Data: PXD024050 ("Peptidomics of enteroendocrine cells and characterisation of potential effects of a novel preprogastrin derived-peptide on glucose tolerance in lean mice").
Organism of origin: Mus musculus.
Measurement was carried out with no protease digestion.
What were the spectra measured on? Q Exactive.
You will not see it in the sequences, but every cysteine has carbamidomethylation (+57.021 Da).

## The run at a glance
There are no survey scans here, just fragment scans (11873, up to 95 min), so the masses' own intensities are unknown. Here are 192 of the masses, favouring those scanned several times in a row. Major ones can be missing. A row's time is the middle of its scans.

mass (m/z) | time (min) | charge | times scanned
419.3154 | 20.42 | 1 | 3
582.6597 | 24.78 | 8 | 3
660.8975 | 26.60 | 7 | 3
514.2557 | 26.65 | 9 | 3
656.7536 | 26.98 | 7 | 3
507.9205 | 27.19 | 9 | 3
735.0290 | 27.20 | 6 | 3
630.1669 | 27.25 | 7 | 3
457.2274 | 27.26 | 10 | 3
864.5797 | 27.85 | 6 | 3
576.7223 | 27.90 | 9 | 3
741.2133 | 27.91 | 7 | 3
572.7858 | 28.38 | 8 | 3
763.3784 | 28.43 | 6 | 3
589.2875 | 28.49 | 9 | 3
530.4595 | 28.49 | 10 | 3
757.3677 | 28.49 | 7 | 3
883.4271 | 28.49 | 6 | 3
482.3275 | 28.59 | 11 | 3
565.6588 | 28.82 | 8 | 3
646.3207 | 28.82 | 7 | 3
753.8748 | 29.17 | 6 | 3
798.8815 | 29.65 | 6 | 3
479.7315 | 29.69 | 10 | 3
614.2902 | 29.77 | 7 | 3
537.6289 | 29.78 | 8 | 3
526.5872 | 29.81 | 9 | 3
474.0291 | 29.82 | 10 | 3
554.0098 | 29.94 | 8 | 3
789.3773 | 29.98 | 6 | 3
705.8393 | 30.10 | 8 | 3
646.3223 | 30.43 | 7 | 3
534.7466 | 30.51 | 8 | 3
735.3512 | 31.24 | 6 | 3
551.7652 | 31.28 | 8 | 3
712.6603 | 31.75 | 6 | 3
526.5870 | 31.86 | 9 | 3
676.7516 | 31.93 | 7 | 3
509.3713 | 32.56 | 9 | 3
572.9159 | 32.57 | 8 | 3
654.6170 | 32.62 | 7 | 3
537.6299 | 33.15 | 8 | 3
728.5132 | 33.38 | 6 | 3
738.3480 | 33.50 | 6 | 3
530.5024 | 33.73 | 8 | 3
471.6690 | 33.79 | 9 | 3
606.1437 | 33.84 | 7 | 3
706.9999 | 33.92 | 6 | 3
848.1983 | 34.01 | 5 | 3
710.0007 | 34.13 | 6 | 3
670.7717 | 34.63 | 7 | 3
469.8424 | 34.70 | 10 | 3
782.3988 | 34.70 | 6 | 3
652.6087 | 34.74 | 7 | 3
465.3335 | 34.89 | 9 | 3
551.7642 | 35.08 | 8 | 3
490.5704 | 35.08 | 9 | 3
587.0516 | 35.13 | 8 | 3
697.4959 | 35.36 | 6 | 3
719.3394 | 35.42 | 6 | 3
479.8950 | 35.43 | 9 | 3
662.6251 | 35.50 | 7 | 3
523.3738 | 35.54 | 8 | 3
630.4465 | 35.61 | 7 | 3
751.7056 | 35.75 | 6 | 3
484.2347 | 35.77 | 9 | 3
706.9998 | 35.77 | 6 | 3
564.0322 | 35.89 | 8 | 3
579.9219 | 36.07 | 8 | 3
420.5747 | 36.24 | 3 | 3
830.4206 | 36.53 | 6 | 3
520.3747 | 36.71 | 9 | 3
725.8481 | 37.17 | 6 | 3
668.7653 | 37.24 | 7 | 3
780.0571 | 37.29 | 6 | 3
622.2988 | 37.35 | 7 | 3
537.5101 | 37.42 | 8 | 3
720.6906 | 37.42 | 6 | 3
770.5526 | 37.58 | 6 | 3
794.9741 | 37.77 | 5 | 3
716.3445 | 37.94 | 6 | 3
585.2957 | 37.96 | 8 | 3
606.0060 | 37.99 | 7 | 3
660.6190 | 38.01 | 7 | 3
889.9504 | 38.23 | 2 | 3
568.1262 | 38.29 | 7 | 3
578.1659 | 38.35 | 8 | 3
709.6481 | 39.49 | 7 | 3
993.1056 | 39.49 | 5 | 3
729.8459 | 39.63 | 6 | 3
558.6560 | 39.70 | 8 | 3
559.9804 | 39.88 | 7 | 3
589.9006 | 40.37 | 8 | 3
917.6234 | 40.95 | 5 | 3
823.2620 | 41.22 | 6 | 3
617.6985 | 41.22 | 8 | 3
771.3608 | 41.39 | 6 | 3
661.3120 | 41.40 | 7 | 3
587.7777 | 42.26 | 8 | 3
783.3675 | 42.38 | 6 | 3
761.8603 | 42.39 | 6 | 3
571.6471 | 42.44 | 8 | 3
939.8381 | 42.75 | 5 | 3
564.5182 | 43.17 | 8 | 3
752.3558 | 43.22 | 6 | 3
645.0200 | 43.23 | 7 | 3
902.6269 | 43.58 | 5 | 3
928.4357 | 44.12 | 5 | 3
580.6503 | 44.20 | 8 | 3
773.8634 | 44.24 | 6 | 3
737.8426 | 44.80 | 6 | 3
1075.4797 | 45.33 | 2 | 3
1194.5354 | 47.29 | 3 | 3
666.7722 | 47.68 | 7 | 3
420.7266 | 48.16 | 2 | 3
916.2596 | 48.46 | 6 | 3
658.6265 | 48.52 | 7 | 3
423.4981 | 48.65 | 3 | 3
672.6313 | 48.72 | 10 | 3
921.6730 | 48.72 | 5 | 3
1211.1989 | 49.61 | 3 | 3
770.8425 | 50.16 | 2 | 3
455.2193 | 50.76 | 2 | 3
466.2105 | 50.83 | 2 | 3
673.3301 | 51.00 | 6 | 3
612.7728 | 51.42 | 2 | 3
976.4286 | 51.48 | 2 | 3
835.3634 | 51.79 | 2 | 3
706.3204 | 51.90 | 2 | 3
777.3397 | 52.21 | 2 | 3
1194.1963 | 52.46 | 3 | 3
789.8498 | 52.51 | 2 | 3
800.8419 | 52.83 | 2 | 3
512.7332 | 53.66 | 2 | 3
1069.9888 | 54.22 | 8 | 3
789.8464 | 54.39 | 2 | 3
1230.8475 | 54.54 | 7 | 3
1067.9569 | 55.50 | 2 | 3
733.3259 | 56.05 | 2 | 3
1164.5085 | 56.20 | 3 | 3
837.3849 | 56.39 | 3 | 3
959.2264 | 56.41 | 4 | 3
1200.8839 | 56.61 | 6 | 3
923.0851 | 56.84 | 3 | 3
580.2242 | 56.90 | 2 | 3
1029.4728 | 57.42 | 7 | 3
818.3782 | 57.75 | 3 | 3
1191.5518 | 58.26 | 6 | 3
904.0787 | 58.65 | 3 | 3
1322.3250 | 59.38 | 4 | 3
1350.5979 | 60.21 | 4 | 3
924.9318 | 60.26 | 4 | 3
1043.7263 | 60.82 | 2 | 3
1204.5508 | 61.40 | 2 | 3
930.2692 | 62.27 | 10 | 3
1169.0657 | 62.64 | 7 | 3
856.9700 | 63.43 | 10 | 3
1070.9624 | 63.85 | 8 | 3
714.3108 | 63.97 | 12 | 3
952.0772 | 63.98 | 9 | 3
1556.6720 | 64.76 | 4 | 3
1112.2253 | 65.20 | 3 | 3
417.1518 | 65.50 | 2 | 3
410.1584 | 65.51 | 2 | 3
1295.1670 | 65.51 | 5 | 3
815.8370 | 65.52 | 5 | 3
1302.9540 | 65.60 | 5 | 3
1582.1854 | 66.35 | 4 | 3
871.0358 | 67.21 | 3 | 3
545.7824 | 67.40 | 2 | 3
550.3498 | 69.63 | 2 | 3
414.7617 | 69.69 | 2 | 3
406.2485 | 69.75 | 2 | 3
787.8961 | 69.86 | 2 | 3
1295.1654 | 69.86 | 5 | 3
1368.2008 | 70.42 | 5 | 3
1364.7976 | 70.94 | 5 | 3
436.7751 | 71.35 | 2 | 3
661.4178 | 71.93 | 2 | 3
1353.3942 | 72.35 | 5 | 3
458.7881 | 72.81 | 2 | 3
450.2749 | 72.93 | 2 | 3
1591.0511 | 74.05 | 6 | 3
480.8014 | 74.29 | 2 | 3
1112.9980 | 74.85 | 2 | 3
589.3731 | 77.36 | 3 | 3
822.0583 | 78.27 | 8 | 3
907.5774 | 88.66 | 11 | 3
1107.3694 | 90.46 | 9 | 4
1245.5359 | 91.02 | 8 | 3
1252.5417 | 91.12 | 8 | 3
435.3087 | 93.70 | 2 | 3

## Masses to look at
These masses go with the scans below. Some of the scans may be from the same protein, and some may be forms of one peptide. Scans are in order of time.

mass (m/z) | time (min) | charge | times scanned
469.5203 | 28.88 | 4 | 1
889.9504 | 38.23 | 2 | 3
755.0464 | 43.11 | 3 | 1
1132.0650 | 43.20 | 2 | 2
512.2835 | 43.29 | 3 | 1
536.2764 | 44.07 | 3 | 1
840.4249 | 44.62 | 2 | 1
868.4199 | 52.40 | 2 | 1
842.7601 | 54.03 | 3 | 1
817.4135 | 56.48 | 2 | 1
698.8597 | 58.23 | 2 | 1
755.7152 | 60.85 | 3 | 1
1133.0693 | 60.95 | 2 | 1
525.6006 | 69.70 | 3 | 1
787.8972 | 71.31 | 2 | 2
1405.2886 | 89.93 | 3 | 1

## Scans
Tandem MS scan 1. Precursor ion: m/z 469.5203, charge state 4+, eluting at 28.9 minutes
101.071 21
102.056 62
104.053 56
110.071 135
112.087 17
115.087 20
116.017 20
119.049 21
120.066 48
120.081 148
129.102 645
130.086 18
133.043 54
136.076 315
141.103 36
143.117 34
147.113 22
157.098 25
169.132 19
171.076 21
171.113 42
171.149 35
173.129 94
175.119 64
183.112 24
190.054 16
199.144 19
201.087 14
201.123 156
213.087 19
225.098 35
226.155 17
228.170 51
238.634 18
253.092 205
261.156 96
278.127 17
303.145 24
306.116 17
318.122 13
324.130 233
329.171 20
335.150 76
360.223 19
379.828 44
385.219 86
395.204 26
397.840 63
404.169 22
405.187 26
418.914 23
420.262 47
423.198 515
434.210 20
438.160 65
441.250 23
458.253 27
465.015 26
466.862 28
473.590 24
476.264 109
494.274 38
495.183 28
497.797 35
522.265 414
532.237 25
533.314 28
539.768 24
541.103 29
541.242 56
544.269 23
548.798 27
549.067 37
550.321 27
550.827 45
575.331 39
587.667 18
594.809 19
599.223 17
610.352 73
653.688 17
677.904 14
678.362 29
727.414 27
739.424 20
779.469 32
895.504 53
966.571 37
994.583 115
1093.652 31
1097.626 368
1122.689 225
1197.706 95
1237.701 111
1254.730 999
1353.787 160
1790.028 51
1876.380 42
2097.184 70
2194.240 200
Peak identities: y2 (261.156), y3 (360.223), y7 (779.469), y10 (1197.706), y11 (1254.730), y11+++ (418.914), y12 (1353.787), b2 (253.092), b3 (324.130), b4 (423.198), b5 (522.265), b10++ (548.798), y11-NH3 (1237.701), b3-H2O (306.116), b4-H2O (405.187), a2 (225.098), a4 (395.204), a5 (494.274), precursor-H2O++++ (465.015), int VG-CO (129.102), int AV-CO (143.117), int VG (157.098), int AV (171.113), int VV-CO (171.149), int VV (199.144), int PK (226.155), int KV (228.170), int PPPK (420.262), int GVYR (476.264), H immonium (110.071), R-NH3 immonium (112.087), Y immonium (136.076)
Top candidate: DHAVVVGVYRPPPKVKN 99%
Source protein: rRNA 2'-O-methyltransferase fibrillarin (Fbl, P35550)

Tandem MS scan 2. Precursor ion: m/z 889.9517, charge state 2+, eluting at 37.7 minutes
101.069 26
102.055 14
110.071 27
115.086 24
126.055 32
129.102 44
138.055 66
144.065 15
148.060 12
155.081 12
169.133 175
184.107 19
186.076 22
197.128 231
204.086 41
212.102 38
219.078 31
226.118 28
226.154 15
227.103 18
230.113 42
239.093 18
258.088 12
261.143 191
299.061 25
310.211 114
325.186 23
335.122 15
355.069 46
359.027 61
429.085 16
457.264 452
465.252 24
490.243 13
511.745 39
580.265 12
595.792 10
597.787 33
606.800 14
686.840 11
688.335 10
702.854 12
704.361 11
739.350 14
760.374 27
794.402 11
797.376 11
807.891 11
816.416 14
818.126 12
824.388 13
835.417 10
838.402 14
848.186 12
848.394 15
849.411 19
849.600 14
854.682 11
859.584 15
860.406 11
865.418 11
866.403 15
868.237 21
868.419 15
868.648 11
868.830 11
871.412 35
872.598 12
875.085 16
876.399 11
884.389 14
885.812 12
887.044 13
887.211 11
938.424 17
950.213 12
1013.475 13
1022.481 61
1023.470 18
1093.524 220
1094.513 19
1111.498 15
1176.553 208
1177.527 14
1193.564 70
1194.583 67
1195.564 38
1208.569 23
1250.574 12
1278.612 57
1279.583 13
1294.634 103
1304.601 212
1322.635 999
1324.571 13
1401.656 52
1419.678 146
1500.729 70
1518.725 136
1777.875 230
Peak identities: y1 (148.060), y2 (261.143), y4 (457.264), b2 (212.102), b4 (465.252), b9 (1022.481), b9++ (511.745), b10 (1093.524), b11 (1194.583), b11++ (597.787), b12 (1322.635), b13 (1419.678), b14 (1518.725), b15++ (816.416), b11-H2O (1176.553), b11-NH3 (1177.527), b12-H2O (1304.601), b13-H2O (1401.656), b14-H2O (1500.729), b15-NH3++ (807.891), a2 (184.107), a12 (1294.634), int PV-CO (169.133), int PV (197.128), int QP (226.118), int PE (227.103), int TQ (230.113), int PVL (310.211), int QPV (325.186), Q immonium (101.069), E immonium (102.055)
Top candidate: NPPRPETTEATQPVLE 99%
Source protein: Calcium-activated chloride channel regulator 4A (Clca4a, Q6Q473)

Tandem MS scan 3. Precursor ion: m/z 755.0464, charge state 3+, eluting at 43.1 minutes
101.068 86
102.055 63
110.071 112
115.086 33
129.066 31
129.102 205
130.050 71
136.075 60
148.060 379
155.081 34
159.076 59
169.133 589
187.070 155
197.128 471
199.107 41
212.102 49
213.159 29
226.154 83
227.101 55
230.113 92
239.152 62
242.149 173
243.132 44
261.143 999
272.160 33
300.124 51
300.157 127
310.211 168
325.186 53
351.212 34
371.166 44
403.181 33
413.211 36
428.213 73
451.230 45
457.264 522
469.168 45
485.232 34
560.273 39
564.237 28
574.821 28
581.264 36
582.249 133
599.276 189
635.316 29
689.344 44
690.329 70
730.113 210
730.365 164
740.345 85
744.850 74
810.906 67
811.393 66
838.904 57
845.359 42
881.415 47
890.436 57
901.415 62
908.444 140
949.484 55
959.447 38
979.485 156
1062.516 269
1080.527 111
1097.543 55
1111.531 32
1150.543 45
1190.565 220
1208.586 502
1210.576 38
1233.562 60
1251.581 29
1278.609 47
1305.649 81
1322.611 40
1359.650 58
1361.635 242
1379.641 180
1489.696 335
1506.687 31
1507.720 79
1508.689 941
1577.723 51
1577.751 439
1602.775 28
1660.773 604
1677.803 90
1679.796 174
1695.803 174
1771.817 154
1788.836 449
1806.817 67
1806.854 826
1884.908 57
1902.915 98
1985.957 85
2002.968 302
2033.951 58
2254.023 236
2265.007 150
Against scan 2, this peptide measures about 484.23 Da heavier. Shared peaks include that scan's y1, y2 and y4. Moved by the same mass: scan 2's b4 to 949.484 (b9 here), b10 to 1577.751 (b15 here), b12 to 1806.854 (b17 here), b14 to 2002.968 (b19 here).
Peak identities: y1 (148.060), y2 (261.143), y4 (457.264), b2 (187.070), b3 (300.157), b4 (428.213), b5 (485.232), b6 (599.276), b9 (949.484), b13++ (689.344), b15 (1577.751), b17 (1806.854), b19 (2002.968), y1-H2O (130.050), y2-H2O (243.132), b6-H2O (581.264), b6-NH3 (582.249), b13-H2O (1359.650), b14-NH3 (1489.696), b14-H2O++ (744.850), b16-H2O (1660.773), b17-H2O (1788.836), b19-NH3 (1985.957), a2 (159.076), a3 (272.160), int PV-CO (169.133), int PV (197.128), int PE-CO (199.107), int NP (212.102), int VL (213.159), int PE (227.101), int TQ (230.113), int IQ (242.149), int PVL (310.211), int QPV (325.186), int PPR (351.212), int TTEA (403.181), int IQGN (413.211), E immonium (102.055)
Top candidate: GEIQGNPPRPETTEATQPVLE 99%
Source protein: Calcium-activated chloride channel regulator 4A (Clca4a, Q6Q473)

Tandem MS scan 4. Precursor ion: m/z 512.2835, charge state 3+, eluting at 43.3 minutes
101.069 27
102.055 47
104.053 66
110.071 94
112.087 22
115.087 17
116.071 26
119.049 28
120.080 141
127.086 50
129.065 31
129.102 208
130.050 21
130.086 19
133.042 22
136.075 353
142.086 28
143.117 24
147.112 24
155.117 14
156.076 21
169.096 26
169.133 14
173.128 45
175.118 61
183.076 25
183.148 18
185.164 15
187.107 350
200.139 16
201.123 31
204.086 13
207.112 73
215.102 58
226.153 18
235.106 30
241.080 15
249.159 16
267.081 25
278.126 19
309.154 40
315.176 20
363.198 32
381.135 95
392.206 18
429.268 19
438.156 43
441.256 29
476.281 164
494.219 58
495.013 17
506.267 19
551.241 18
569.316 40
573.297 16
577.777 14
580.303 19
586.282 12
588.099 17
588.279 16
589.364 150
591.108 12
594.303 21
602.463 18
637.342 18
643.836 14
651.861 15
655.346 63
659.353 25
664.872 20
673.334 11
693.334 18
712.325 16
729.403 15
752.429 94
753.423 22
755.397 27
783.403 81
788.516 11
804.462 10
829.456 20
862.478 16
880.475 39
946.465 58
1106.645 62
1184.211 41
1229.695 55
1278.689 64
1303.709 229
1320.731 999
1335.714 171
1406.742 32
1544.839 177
Peak identities: y3 (363.198), y4 (476.281), y5 (589.364), y6 (752.429), y7 (880.475), y11 (1320.731), b2 (215.102), b6 (655.346), b7 (783.403), b7++ (392.206), b8 (946.465), b11++ (664.872), y7-H2O (862.478), y11-NH3 (1303.709), y11-H2O++ (651.861), b6-H2O (637.342), a2 (187.107), precursor-H2O+++ (506.267), int GRVQ (441.256), Q immonium (101.069), R-NH3 immonium (112.087), Y immonium (136.075)
Top candidate: DVGRVQQYIIRTS 99%
Source protein: Calcium-activated chloride channel regulator 4A (Clca4a, Q6Q473)

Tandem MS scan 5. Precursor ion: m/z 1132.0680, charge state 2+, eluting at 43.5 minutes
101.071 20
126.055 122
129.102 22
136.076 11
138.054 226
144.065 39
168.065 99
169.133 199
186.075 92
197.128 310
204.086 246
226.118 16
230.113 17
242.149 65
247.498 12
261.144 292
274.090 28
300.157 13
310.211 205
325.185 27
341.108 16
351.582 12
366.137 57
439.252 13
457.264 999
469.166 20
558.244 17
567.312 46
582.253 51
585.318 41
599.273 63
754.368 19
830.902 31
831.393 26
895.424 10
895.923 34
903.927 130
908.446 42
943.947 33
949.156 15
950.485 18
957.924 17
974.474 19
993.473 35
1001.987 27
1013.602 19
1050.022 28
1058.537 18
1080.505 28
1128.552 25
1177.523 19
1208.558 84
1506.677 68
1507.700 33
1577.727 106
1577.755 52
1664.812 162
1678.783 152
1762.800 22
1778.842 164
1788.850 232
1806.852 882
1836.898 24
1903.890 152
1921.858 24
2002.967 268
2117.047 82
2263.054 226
The same neutral mass as scan 3, in a different charge state and at about the same time. The peaks in common include scan 3's b3, b6, b15, b17, b19, y2 and y4.
Peak identities: y2 (261.144), y4 (457.264), y5 (585.318), y15 (1664.812), b3 (300.157), b6 (599.273), b15 (1577.755), b16 (1678.783), b17 (1806.852), b17++ (903.927), b18 (1903.890), b19 (2002.967), b19++ (1001.987), b20++ (1058.537), y4-H2O (439.252), y5-H2O (567.312), b6-NH3 (582.253), b16-H2O++ (830.902), b16-NH3++ (831.393), b17-H2O (1788.850), b17-NH3++ (895.424), b18-NH3++ (943.947), b19-NH3++ (993.473), b20-NH3++ (1050.022), a17 (1778.842), int PV-CO (169.133), int PV (197.128), int QP (226.118), int TQ (230.113), int IQ (242.149), int PVL (310.211), int QPV (325.185), Q immonium (101.071)
Top candidate: GEIQGNPPRPETTEATQPVLE 90%
Source protein: Calcium-activated chloride channel regulator 4A (Clca4a, Q6Q473)

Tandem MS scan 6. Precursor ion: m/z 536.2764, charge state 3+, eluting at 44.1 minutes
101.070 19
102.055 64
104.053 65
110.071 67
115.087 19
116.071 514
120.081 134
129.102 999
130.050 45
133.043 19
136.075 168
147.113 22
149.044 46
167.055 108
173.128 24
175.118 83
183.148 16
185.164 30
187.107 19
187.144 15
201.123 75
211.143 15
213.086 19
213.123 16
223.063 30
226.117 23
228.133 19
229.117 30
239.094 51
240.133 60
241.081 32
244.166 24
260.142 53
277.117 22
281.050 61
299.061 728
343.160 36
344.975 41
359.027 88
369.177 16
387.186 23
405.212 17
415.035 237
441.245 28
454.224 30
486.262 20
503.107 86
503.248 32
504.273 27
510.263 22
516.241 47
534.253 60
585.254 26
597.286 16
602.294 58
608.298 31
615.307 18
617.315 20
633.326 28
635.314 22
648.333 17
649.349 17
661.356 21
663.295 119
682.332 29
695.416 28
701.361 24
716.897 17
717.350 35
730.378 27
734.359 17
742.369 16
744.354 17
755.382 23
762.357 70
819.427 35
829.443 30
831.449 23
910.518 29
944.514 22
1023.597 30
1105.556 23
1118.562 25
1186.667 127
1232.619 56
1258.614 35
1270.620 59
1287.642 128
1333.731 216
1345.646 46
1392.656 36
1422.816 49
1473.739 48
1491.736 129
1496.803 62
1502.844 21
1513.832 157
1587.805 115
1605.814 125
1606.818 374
Peak identities: y1 (116.071), y2 (244.166), y6 (717.350), y8 (944.514), b1 (130.050), b3 (387.186), b4 (534.253), b5 (663.295), b6 (762.357), b8++ (503.248), b9 (1118.562), b10 (1232.619), b11++ (682.332), b12 (1491.736), y12-H2O++ (730.378), b2-H2O (241.081), b3-H2O (369.177), b4-H2O (516.241), b6-H2O (744.354), b10-NH3++ (608.298), b11-H2O (1345.646), b12-H2O (1473.739), a1 (102.055), precursor (1606.818), int DLN (343.160), int EKF (405.212), M immonium (104.053), F immonium (120.081)
Top candidate: (ac)-SEKFEVKDLNMKP 99%
Source protein: Galectin-2 (Lgals2, Q9CQW5)

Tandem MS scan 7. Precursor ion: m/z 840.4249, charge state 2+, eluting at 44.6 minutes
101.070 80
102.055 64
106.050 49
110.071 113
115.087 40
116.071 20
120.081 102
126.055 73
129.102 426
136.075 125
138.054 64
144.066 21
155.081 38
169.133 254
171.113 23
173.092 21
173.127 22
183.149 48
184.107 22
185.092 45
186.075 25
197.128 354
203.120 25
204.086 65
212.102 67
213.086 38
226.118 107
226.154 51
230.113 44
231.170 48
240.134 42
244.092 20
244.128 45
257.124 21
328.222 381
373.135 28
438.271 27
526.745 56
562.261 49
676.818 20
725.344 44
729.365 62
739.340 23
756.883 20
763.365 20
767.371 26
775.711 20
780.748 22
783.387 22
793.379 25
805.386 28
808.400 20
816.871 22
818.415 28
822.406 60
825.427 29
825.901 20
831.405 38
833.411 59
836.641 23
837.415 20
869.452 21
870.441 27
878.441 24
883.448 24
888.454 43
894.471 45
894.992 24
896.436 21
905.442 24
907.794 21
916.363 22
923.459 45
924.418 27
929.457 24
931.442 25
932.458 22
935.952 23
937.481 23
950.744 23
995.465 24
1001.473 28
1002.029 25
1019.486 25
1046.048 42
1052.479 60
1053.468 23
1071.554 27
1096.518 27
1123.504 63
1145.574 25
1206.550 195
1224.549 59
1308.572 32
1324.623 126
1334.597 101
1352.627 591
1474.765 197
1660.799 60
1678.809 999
Peak identities: y2 (231.170), y3 (328.222), b2 (212.102), b9 (1052.479), b9++ (526.745), b10 (1123.504), b10++ (562.261), b11 (1224.549), b12 (1352.627), b12++ (676.818), b13++ (725.344), y4-H2O (438.271), b8-H2O (905.442), b11-H2O (1206.550), b12-H2O (1334.597), a2 (184.107), a12 (1324.623), precursor-H2O++ (831.405), Q immonium (101.070), E immonium (102.055)
Top candidate: NPPRPEMTEATQPVL 99%
Source protein: a variant or close relative of Calcium-activated chloride channel regulator 4A (Clca4a, Q6Q473)

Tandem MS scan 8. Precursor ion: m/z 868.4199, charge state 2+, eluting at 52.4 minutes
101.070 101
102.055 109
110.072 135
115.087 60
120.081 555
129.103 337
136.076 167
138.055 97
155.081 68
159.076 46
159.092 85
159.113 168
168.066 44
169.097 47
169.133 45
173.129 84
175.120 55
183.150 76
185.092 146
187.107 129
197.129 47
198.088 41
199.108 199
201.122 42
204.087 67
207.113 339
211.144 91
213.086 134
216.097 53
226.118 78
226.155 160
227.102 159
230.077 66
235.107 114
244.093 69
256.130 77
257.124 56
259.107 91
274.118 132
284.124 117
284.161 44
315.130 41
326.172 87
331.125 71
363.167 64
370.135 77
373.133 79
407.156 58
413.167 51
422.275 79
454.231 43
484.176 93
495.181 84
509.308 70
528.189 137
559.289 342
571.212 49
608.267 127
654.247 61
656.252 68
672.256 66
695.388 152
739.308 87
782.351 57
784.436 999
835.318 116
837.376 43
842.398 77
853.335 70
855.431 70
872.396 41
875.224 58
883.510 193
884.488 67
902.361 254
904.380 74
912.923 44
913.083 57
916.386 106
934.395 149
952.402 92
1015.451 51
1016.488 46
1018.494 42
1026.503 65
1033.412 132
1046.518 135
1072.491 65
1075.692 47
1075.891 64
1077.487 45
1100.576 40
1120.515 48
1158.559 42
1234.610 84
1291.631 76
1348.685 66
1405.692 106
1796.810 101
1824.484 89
Peak identities: y3 (363.167), y5 (559.289), y7 (784.436), y8 (883.510), y13 (1348.685), b3 (230.077), b4 (331.125), b10 (853.335), b11 (952.402), b5-H2O (370.135), b7-H2O (484.176), b8-H2O (571.212), b9-H2O (672.256), b10-H2O (835.318), b11-H2O (934.395), int GGT-H2O (198.088), int GGT (216.097), int PVS (284.161), int VPKP (422.275), int PKPVS (509.308), int PKPVSW (695.388), Y immonium (136.076), W immonium (159.092)
Top candidate: DGGTGGGSTYVPKPVSWA 90%
Source protein: Eukaryotic translation initiation factor 4B (Eif4b, Q8BGD9)

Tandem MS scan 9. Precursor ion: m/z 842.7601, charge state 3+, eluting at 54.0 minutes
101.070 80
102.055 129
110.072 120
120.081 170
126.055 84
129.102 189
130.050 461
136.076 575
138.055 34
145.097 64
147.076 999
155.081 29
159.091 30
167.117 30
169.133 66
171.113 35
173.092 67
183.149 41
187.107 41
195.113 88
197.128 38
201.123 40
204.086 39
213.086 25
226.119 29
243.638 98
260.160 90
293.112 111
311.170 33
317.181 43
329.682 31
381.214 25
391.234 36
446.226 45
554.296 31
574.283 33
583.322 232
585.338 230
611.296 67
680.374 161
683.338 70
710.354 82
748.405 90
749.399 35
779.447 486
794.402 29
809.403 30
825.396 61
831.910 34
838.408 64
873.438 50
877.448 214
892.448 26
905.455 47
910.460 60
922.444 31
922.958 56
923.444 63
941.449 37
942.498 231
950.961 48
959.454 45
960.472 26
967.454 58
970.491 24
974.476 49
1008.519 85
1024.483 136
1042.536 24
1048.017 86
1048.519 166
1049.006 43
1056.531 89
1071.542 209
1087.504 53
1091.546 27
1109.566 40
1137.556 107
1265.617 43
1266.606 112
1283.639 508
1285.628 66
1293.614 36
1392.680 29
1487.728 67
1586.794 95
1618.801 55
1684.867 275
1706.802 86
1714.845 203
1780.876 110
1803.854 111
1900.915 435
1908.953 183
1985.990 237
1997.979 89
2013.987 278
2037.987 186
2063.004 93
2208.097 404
Peak identities: y1 (147.076), y2 (260.160), y3 (317.181), y4 (446.226), y5 (574.283), y9 (1087.504), y11 (1283.639), y18 (2063.004), b2 (173.092), y1-NH3 (130.050), y11-H2O (1265.617), y11-NH3 (1266.606), y17-H2O++ (974.476), y19-H2O++ (1071.542), b2-H2O (155.081), a2 (145.097), int PVN (311.170), int PPPV (391.234), int PPPVY (554.296), int PPPPPP (583.322), int PPPPPV (585.338), int PVNYH (611.296), int PPPVYE (683.338), Q immonium (101.070), E immonium (102.055), H immonium (110.072), Y immonium (136.076)
Top candidate: TAPPPPPPPVYEPVNYHVQEGLQ 90%
Source protein: Ezrin (Ezr, P26040)

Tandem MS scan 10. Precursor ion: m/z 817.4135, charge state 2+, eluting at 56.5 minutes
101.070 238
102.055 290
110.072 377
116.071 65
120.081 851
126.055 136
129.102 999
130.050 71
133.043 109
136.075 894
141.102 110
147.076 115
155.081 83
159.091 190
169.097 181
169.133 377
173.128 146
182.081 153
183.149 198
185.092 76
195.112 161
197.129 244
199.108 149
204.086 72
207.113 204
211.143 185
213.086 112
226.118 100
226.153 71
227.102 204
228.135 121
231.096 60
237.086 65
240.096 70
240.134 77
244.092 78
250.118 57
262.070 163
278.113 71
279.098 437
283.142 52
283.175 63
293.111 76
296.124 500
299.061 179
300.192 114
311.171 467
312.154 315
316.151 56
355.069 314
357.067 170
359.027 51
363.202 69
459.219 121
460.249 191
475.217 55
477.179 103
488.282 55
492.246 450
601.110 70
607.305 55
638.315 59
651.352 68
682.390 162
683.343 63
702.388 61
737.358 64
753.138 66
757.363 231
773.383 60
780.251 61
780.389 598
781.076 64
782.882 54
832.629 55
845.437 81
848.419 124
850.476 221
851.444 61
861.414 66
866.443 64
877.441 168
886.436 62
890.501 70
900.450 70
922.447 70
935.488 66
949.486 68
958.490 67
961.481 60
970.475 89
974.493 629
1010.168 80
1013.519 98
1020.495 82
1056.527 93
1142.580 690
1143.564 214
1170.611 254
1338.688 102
Peak identities: y1 (182.081), y2 (296.124), y4 (492.246), b2 (169.097), b4 (363.202), b5 (460.249), b9 (850.476), b11 (1142.580), b13 (1338.688), y2-H2O (278.113), y2-NH3 (279.098), y4-NH3 (475.217), a2 (141.102), int PVN (311.171), int PPPPVY (651.352), int PPPVYE (683.343), E immonium (102.055), Y immonium (136.075)
Top candidate: APPPPPPPVYEPVNY 99%
Source protein: Ezrin (Ezr, P26040)

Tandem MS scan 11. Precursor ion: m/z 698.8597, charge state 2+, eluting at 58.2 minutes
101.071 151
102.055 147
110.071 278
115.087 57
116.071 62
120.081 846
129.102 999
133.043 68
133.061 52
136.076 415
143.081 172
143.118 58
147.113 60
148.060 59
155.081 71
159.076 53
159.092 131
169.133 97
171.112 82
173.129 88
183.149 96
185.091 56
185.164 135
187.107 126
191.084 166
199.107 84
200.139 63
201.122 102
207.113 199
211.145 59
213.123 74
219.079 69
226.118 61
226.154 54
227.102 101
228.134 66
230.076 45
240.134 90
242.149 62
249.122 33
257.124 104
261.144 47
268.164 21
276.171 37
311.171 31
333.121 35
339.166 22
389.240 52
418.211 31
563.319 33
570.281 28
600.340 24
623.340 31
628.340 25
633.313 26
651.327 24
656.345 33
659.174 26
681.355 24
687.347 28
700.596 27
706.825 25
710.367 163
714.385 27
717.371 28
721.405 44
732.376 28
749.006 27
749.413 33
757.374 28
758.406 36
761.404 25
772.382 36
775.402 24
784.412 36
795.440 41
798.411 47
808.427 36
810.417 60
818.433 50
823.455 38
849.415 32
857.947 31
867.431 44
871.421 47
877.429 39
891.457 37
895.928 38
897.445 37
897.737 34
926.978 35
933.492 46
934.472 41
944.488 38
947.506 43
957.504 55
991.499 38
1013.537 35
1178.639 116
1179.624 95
Peak identities: y1 (148.060), y2 (261.144), y3 (389.240), y5 (623.340), y6 (710.367), y7 (823.455), y11 (1178.639), b2 (219.079), b4 (333.121), b7 (687.347), y8-H2O (933.492), a2 (191.084), int GGL (228.134), Q immonium (101.071), E immonium (102.055), F immonium (120.081)
Top candidate: SMGGLQISSFKLE 99%
Source protein: Galectin-2 (Lgals2, Q9CQW5)

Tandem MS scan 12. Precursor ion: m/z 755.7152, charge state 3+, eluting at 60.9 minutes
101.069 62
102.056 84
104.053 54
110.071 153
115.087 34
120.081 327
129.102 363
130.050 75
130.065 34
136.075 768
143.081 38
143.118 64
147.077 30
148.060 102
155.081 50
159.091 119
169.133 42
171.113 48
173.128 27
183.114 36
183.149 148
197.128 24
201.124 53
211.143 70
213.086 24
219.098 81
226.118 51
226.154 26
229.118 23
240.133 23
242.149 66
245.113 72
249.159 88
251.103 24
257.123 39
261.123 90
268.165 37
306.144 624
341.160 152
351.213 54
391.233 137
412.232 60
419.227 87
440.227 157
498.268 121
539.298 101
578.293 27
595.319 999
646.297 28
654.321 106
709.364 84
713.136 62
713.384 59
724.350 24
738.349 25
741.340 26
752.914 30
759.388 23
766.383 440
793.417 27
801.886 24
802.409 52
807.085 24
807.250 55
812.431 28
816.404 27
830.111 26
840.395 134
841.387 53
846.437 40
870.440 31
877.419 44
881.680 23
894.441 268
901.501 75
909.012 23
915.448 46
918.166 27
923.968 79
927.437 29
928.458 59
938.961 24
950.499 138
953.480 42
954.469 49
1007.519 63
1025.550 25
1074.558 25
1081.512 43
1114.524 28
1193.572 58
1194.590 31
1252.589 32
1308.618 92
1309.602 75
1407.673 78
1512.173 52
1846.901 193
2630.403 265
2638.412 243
Peak identities: y1 (148.060), y2 (245.113), y4 (498.268), y5 (595.319), y6 (709.364), y7 (766.383), y8 (894.441), y9 (1007.519), y11 (1193.572), y12 (1308.618), y13 (1407.673), y17 (1846.901), y17++ (923.968), b2 (143.081), b3 (306.144), b4 (419.227), b7 (759.388), y1-H2O (130.050), y5-NH3 (578.293), y8-NH3 (877.419), y12-NH3++ (646.297), y17-NH3++ (915.448), a2 (115.087), a4 (391.233), int PG (155.081), int IP-CO (183.149), int IP (211.143), int IQ (242.149), int IPG (268.165), int PGW (341.160), int PPR (351.213), int PGWV (440.227), int PGWVV (539.298), int PGWVVD (654.321), Q immonium (101.069), E immonium (102.056), Y immonium (136.075), W immonium (159.091)
Top candidate: AAYIPGWVVDGEIQGNPPRPE 99%
Source protein: Calcium-activated chloride channel regulator 4A (Clca4a, Q6Q473)

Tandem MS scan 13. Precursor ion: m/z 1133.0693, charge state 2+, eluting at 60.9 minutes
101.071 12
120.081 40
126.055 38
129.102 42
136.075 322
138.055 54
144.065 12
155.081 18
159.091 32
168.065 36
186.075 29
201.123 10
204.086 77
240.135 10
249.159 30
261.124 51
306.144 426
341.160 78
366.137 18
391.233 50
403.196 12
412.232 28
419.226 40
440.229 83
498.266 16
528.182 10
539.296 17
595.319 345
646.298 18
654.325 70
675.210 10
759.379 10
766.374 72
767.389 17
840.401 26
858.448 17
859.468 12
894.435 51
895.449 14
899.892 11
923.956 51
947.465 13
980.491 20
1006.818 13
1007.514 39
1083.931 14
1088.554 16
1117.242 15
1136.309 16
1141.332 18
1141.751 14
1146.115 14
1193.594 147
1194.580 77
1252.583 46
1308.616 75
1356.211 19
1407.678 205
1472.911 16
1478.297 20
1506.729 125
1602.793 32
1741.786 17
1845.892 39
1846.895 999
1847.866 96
Same neutral mass as scan 12, in a different charge state and at about the same time. Recurring here: scan 12's y7, y8, y9, y11, y12, y13, y17 and y17++.
Peak identities: y4 (498.266), y5 (595.319), y7 (766.374), y8 (894.435), y9 (1007.514), y11 (1193.594), y12 (1308.616), y13 (1407.678), y14 (1506.729), y17 (1846.895), y17++ (923.956), y18++ (980.491), b3 (306.144), b4 (419.226), b7 (759.379), b8 (858.448), y12-NH3++ (646.298), y20-H2O++ (1088.554), b18-NH3 (1847.866), a4 (391.233), int PG (155.081), int PGW (341.160), int PGWV (440.229), int PGWVV (539.296), int PGWVVD (654.325), Q immonium (101.071), Y immonium (136.075), W immonium (159.091)
Top candidate: AAYIPGWVVDGEIQGNPPRPE 99%
Source protein: Calcium-activated chloride channel regulator 4A (Clca4a, Q6Q473)

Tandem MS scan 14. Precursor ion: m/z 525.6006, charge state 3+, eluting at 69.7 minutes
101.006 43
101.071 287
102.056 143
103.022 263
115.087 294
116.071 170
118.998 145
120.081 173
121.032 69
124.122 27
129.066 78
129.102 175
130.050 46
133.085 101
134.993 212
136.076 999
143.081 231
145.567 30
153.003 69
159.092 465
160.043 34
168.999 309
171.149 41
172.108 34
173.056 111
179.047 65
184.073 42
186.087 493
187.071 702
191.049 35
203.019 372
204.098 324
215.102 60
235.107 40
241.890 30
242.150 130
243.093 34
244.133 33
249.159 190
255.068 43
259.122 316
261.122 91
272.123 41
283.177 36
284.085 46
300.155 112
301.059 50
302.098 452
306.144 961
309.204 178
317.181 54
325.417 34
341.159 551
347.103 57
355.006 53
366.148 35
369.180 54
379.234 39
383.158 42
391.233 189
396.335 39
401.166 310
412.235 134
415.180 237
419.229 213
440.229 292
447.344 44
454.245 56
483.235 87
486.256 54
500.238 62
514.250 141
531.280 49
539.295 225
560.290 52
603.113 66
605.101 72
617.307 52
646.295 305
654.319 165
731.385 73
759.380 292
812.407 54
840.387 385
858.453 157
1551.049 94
Relative to scan 12, the neutral mass is about 690.34 Da lighter. The peaks in common include scan 12's b2, b3, b4 and b7. Moved by the same mass: scan 12's y8 to 204.098 (y2 here), y9 to 317.181 (y3 here).
Peak identities: y2 (204.098), y3 (317.181), b2 (143.081), b3 (306.144), b4 (419.229), b7 (759.380), b8 (858.453), y2-H2O (186.087), y2-NH3 (187.071), y3-NH3 (300.155), a2 (115.087), a4 (391.233), a7 (731.385), int VDG (272.123), int DGE-H2O (284.085), int DGE (302.098), int PGW (341.159), int VDGE (401.166), int DGEI (415.180), int PGWV (440.229), int IPGW (454.245), int PGWVV (539.295), int PGWVVD (654.319), Q immonium (101.071), E immonium (102.056), Y immonium (136.076), W immonium (159.092)
Top candidate: AAYIPGWVVDGEIQG 99%
Source protein: Calcium-activated chloride channel regulator 4A (Clca4a, Q6Q473)

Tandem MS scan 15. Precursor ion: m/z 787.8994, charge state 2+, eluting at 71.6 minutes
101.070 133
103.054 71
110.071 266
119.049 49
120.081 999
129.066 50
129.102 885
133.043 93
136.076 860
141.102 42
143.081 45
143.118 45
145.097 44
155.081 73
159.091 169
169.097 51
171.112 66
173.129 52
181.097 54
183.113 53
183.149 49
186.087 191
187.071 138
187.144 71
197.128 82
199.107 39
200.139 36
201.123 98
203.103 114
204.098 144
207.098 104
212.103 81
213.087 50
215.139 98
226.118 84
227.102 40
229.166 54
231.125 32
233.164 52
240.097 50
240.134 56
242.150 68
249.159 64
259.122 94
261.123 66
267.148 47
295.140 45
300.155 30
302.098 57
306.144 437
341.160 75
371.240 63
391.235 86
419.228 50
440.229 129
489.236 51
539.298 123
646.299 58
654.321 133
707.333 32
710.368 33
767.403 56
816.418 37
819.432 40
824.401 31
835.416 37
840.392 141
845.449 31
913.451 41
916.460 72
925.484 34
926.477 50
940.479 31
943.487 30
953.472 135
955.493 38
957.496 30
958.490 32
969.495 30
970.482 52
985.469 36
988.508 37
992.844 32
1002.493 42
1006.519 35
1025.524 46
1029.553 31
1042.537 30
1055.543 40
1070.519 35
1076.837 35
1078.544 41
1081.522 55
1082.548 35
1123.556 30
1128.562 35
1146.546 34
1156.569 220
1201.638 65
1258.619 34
Same neutral mass as scan 14, at another charge, but 2 min later. Shared peaks include that scan's b2, b3, b4 and y2.
Peak identities: y2 (204.098), y8 (816.418), y9 (1002.493), y11 (1156.569), b2 (143.081), b3 (306.144), b4 (419.228), b12 (1258.619), y2-H2O (186.087), y2-NH3 (187.071), y3-NH3 (300.155), y9-NH3 (985.469), a4 (391.235), int DGE (302.098), int PGW (341.160), int PGWV (440.229), int PGWVV (539.298), int PGWVVD (654.321), Q immonium (101.070), Y immonium (136.076), W immonium (159.091)
Top candidate: AAYIPGWVVDGEIQG 99%
Source protein: Calcium-activated chloride channel regulator 4A (Clca4a, Q6Q473)

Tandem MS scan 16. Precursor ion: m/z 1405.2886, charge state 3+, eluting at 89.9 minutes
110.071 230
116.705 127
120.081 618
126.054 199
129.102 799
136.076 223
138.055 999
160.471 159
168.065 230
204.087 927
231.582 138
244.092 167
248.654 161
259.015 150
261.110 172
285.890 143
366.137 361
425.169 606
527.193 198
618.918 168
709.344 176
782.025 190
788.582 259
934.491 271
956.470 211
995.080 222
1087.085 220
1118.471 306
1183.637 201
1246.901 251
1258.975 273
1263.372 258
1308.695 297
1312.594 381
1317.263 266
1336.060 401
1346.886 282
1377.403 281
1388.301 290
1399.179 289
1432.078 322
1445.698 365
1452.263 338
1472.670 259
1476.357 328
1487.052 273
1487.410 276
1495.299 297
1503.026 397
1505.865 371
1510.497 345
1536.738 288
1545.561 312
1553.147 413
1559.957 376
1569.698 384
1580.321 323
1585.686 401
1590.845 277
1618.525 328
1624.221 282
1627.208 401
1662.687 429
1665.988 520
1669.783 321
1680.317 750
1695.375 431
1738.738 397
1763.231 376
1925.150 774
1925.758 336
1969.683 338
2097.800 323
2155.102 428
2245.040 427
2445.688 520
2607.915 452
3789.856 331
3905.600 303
Peak identities: no ion series assigned
Top candidate: unassigned

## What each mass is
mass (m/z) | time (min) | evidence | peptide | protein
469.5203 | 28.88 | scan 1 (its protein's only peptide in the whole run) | DHAVVVGVYRPPPKVKN | Fbl (rests on one peptide)
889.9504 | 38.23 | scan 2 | NPPRPETTEATQPVLE | Clca4a
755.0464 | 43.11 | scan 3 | GEIQGNPPRPETTEATQPVLE | Clca4a
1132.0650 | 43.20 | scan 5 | GEIQGNPPRPETTEATQPVLE | Clca4a
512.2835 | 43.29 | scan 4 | DVGRVQQYIIRTS | Clca4a
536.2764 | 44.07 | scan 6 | (ac)-SEKFEVKDLNMKP | Lgals2
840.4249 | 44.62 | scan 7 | NPPRPEMTEATQPVL | a variant or close relative of Clca4a
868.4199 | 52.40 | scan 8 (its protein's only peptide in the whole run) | DGGTGGGSTYVPKPVSWA | Eif4b (rests on one peptide)
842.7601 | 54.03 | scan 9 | TAPPPPPPPVYEPVNYHVQEGLQ | Ezr
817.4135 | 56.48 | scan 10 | APPPPPPPVYEPVNY | Ezr
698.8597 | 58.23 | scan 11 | SMGGLQISSFKLE | Lgals2
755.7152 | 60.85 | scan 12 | AAYIPGWVVDGEIQGNPPRPE | Clca4a
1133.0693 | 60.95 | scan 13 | AAYIPGWVVDGEIQGNPPRPE | Clca4a
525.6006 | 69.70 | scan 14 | AAYIPGWVVDGEIQG | Clca4a
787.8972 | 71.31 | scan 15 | AAYIPGWVVDGEIQG | Clca4a
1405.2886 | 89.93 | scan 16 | not assigned | -

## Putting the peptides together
- Scans 2, 3, 4, 5, 7, 12, 13, 14 and 15: 6 peptides of Calcium-activated chloride channel regulator 4A (Clca4a, Q6Q473) or of its close relatives.
- Scans 6 and 11: 2 peptides of Galectin-2 (Lgals2, Q9CQW5). These scans cover residues 2-14 and 118-130 of its 130 residues.
- Scans 9 and 10: 2 peptides of Ezrin (Ezr, P26040). These scans cover residues 468-490 of its 586 residues.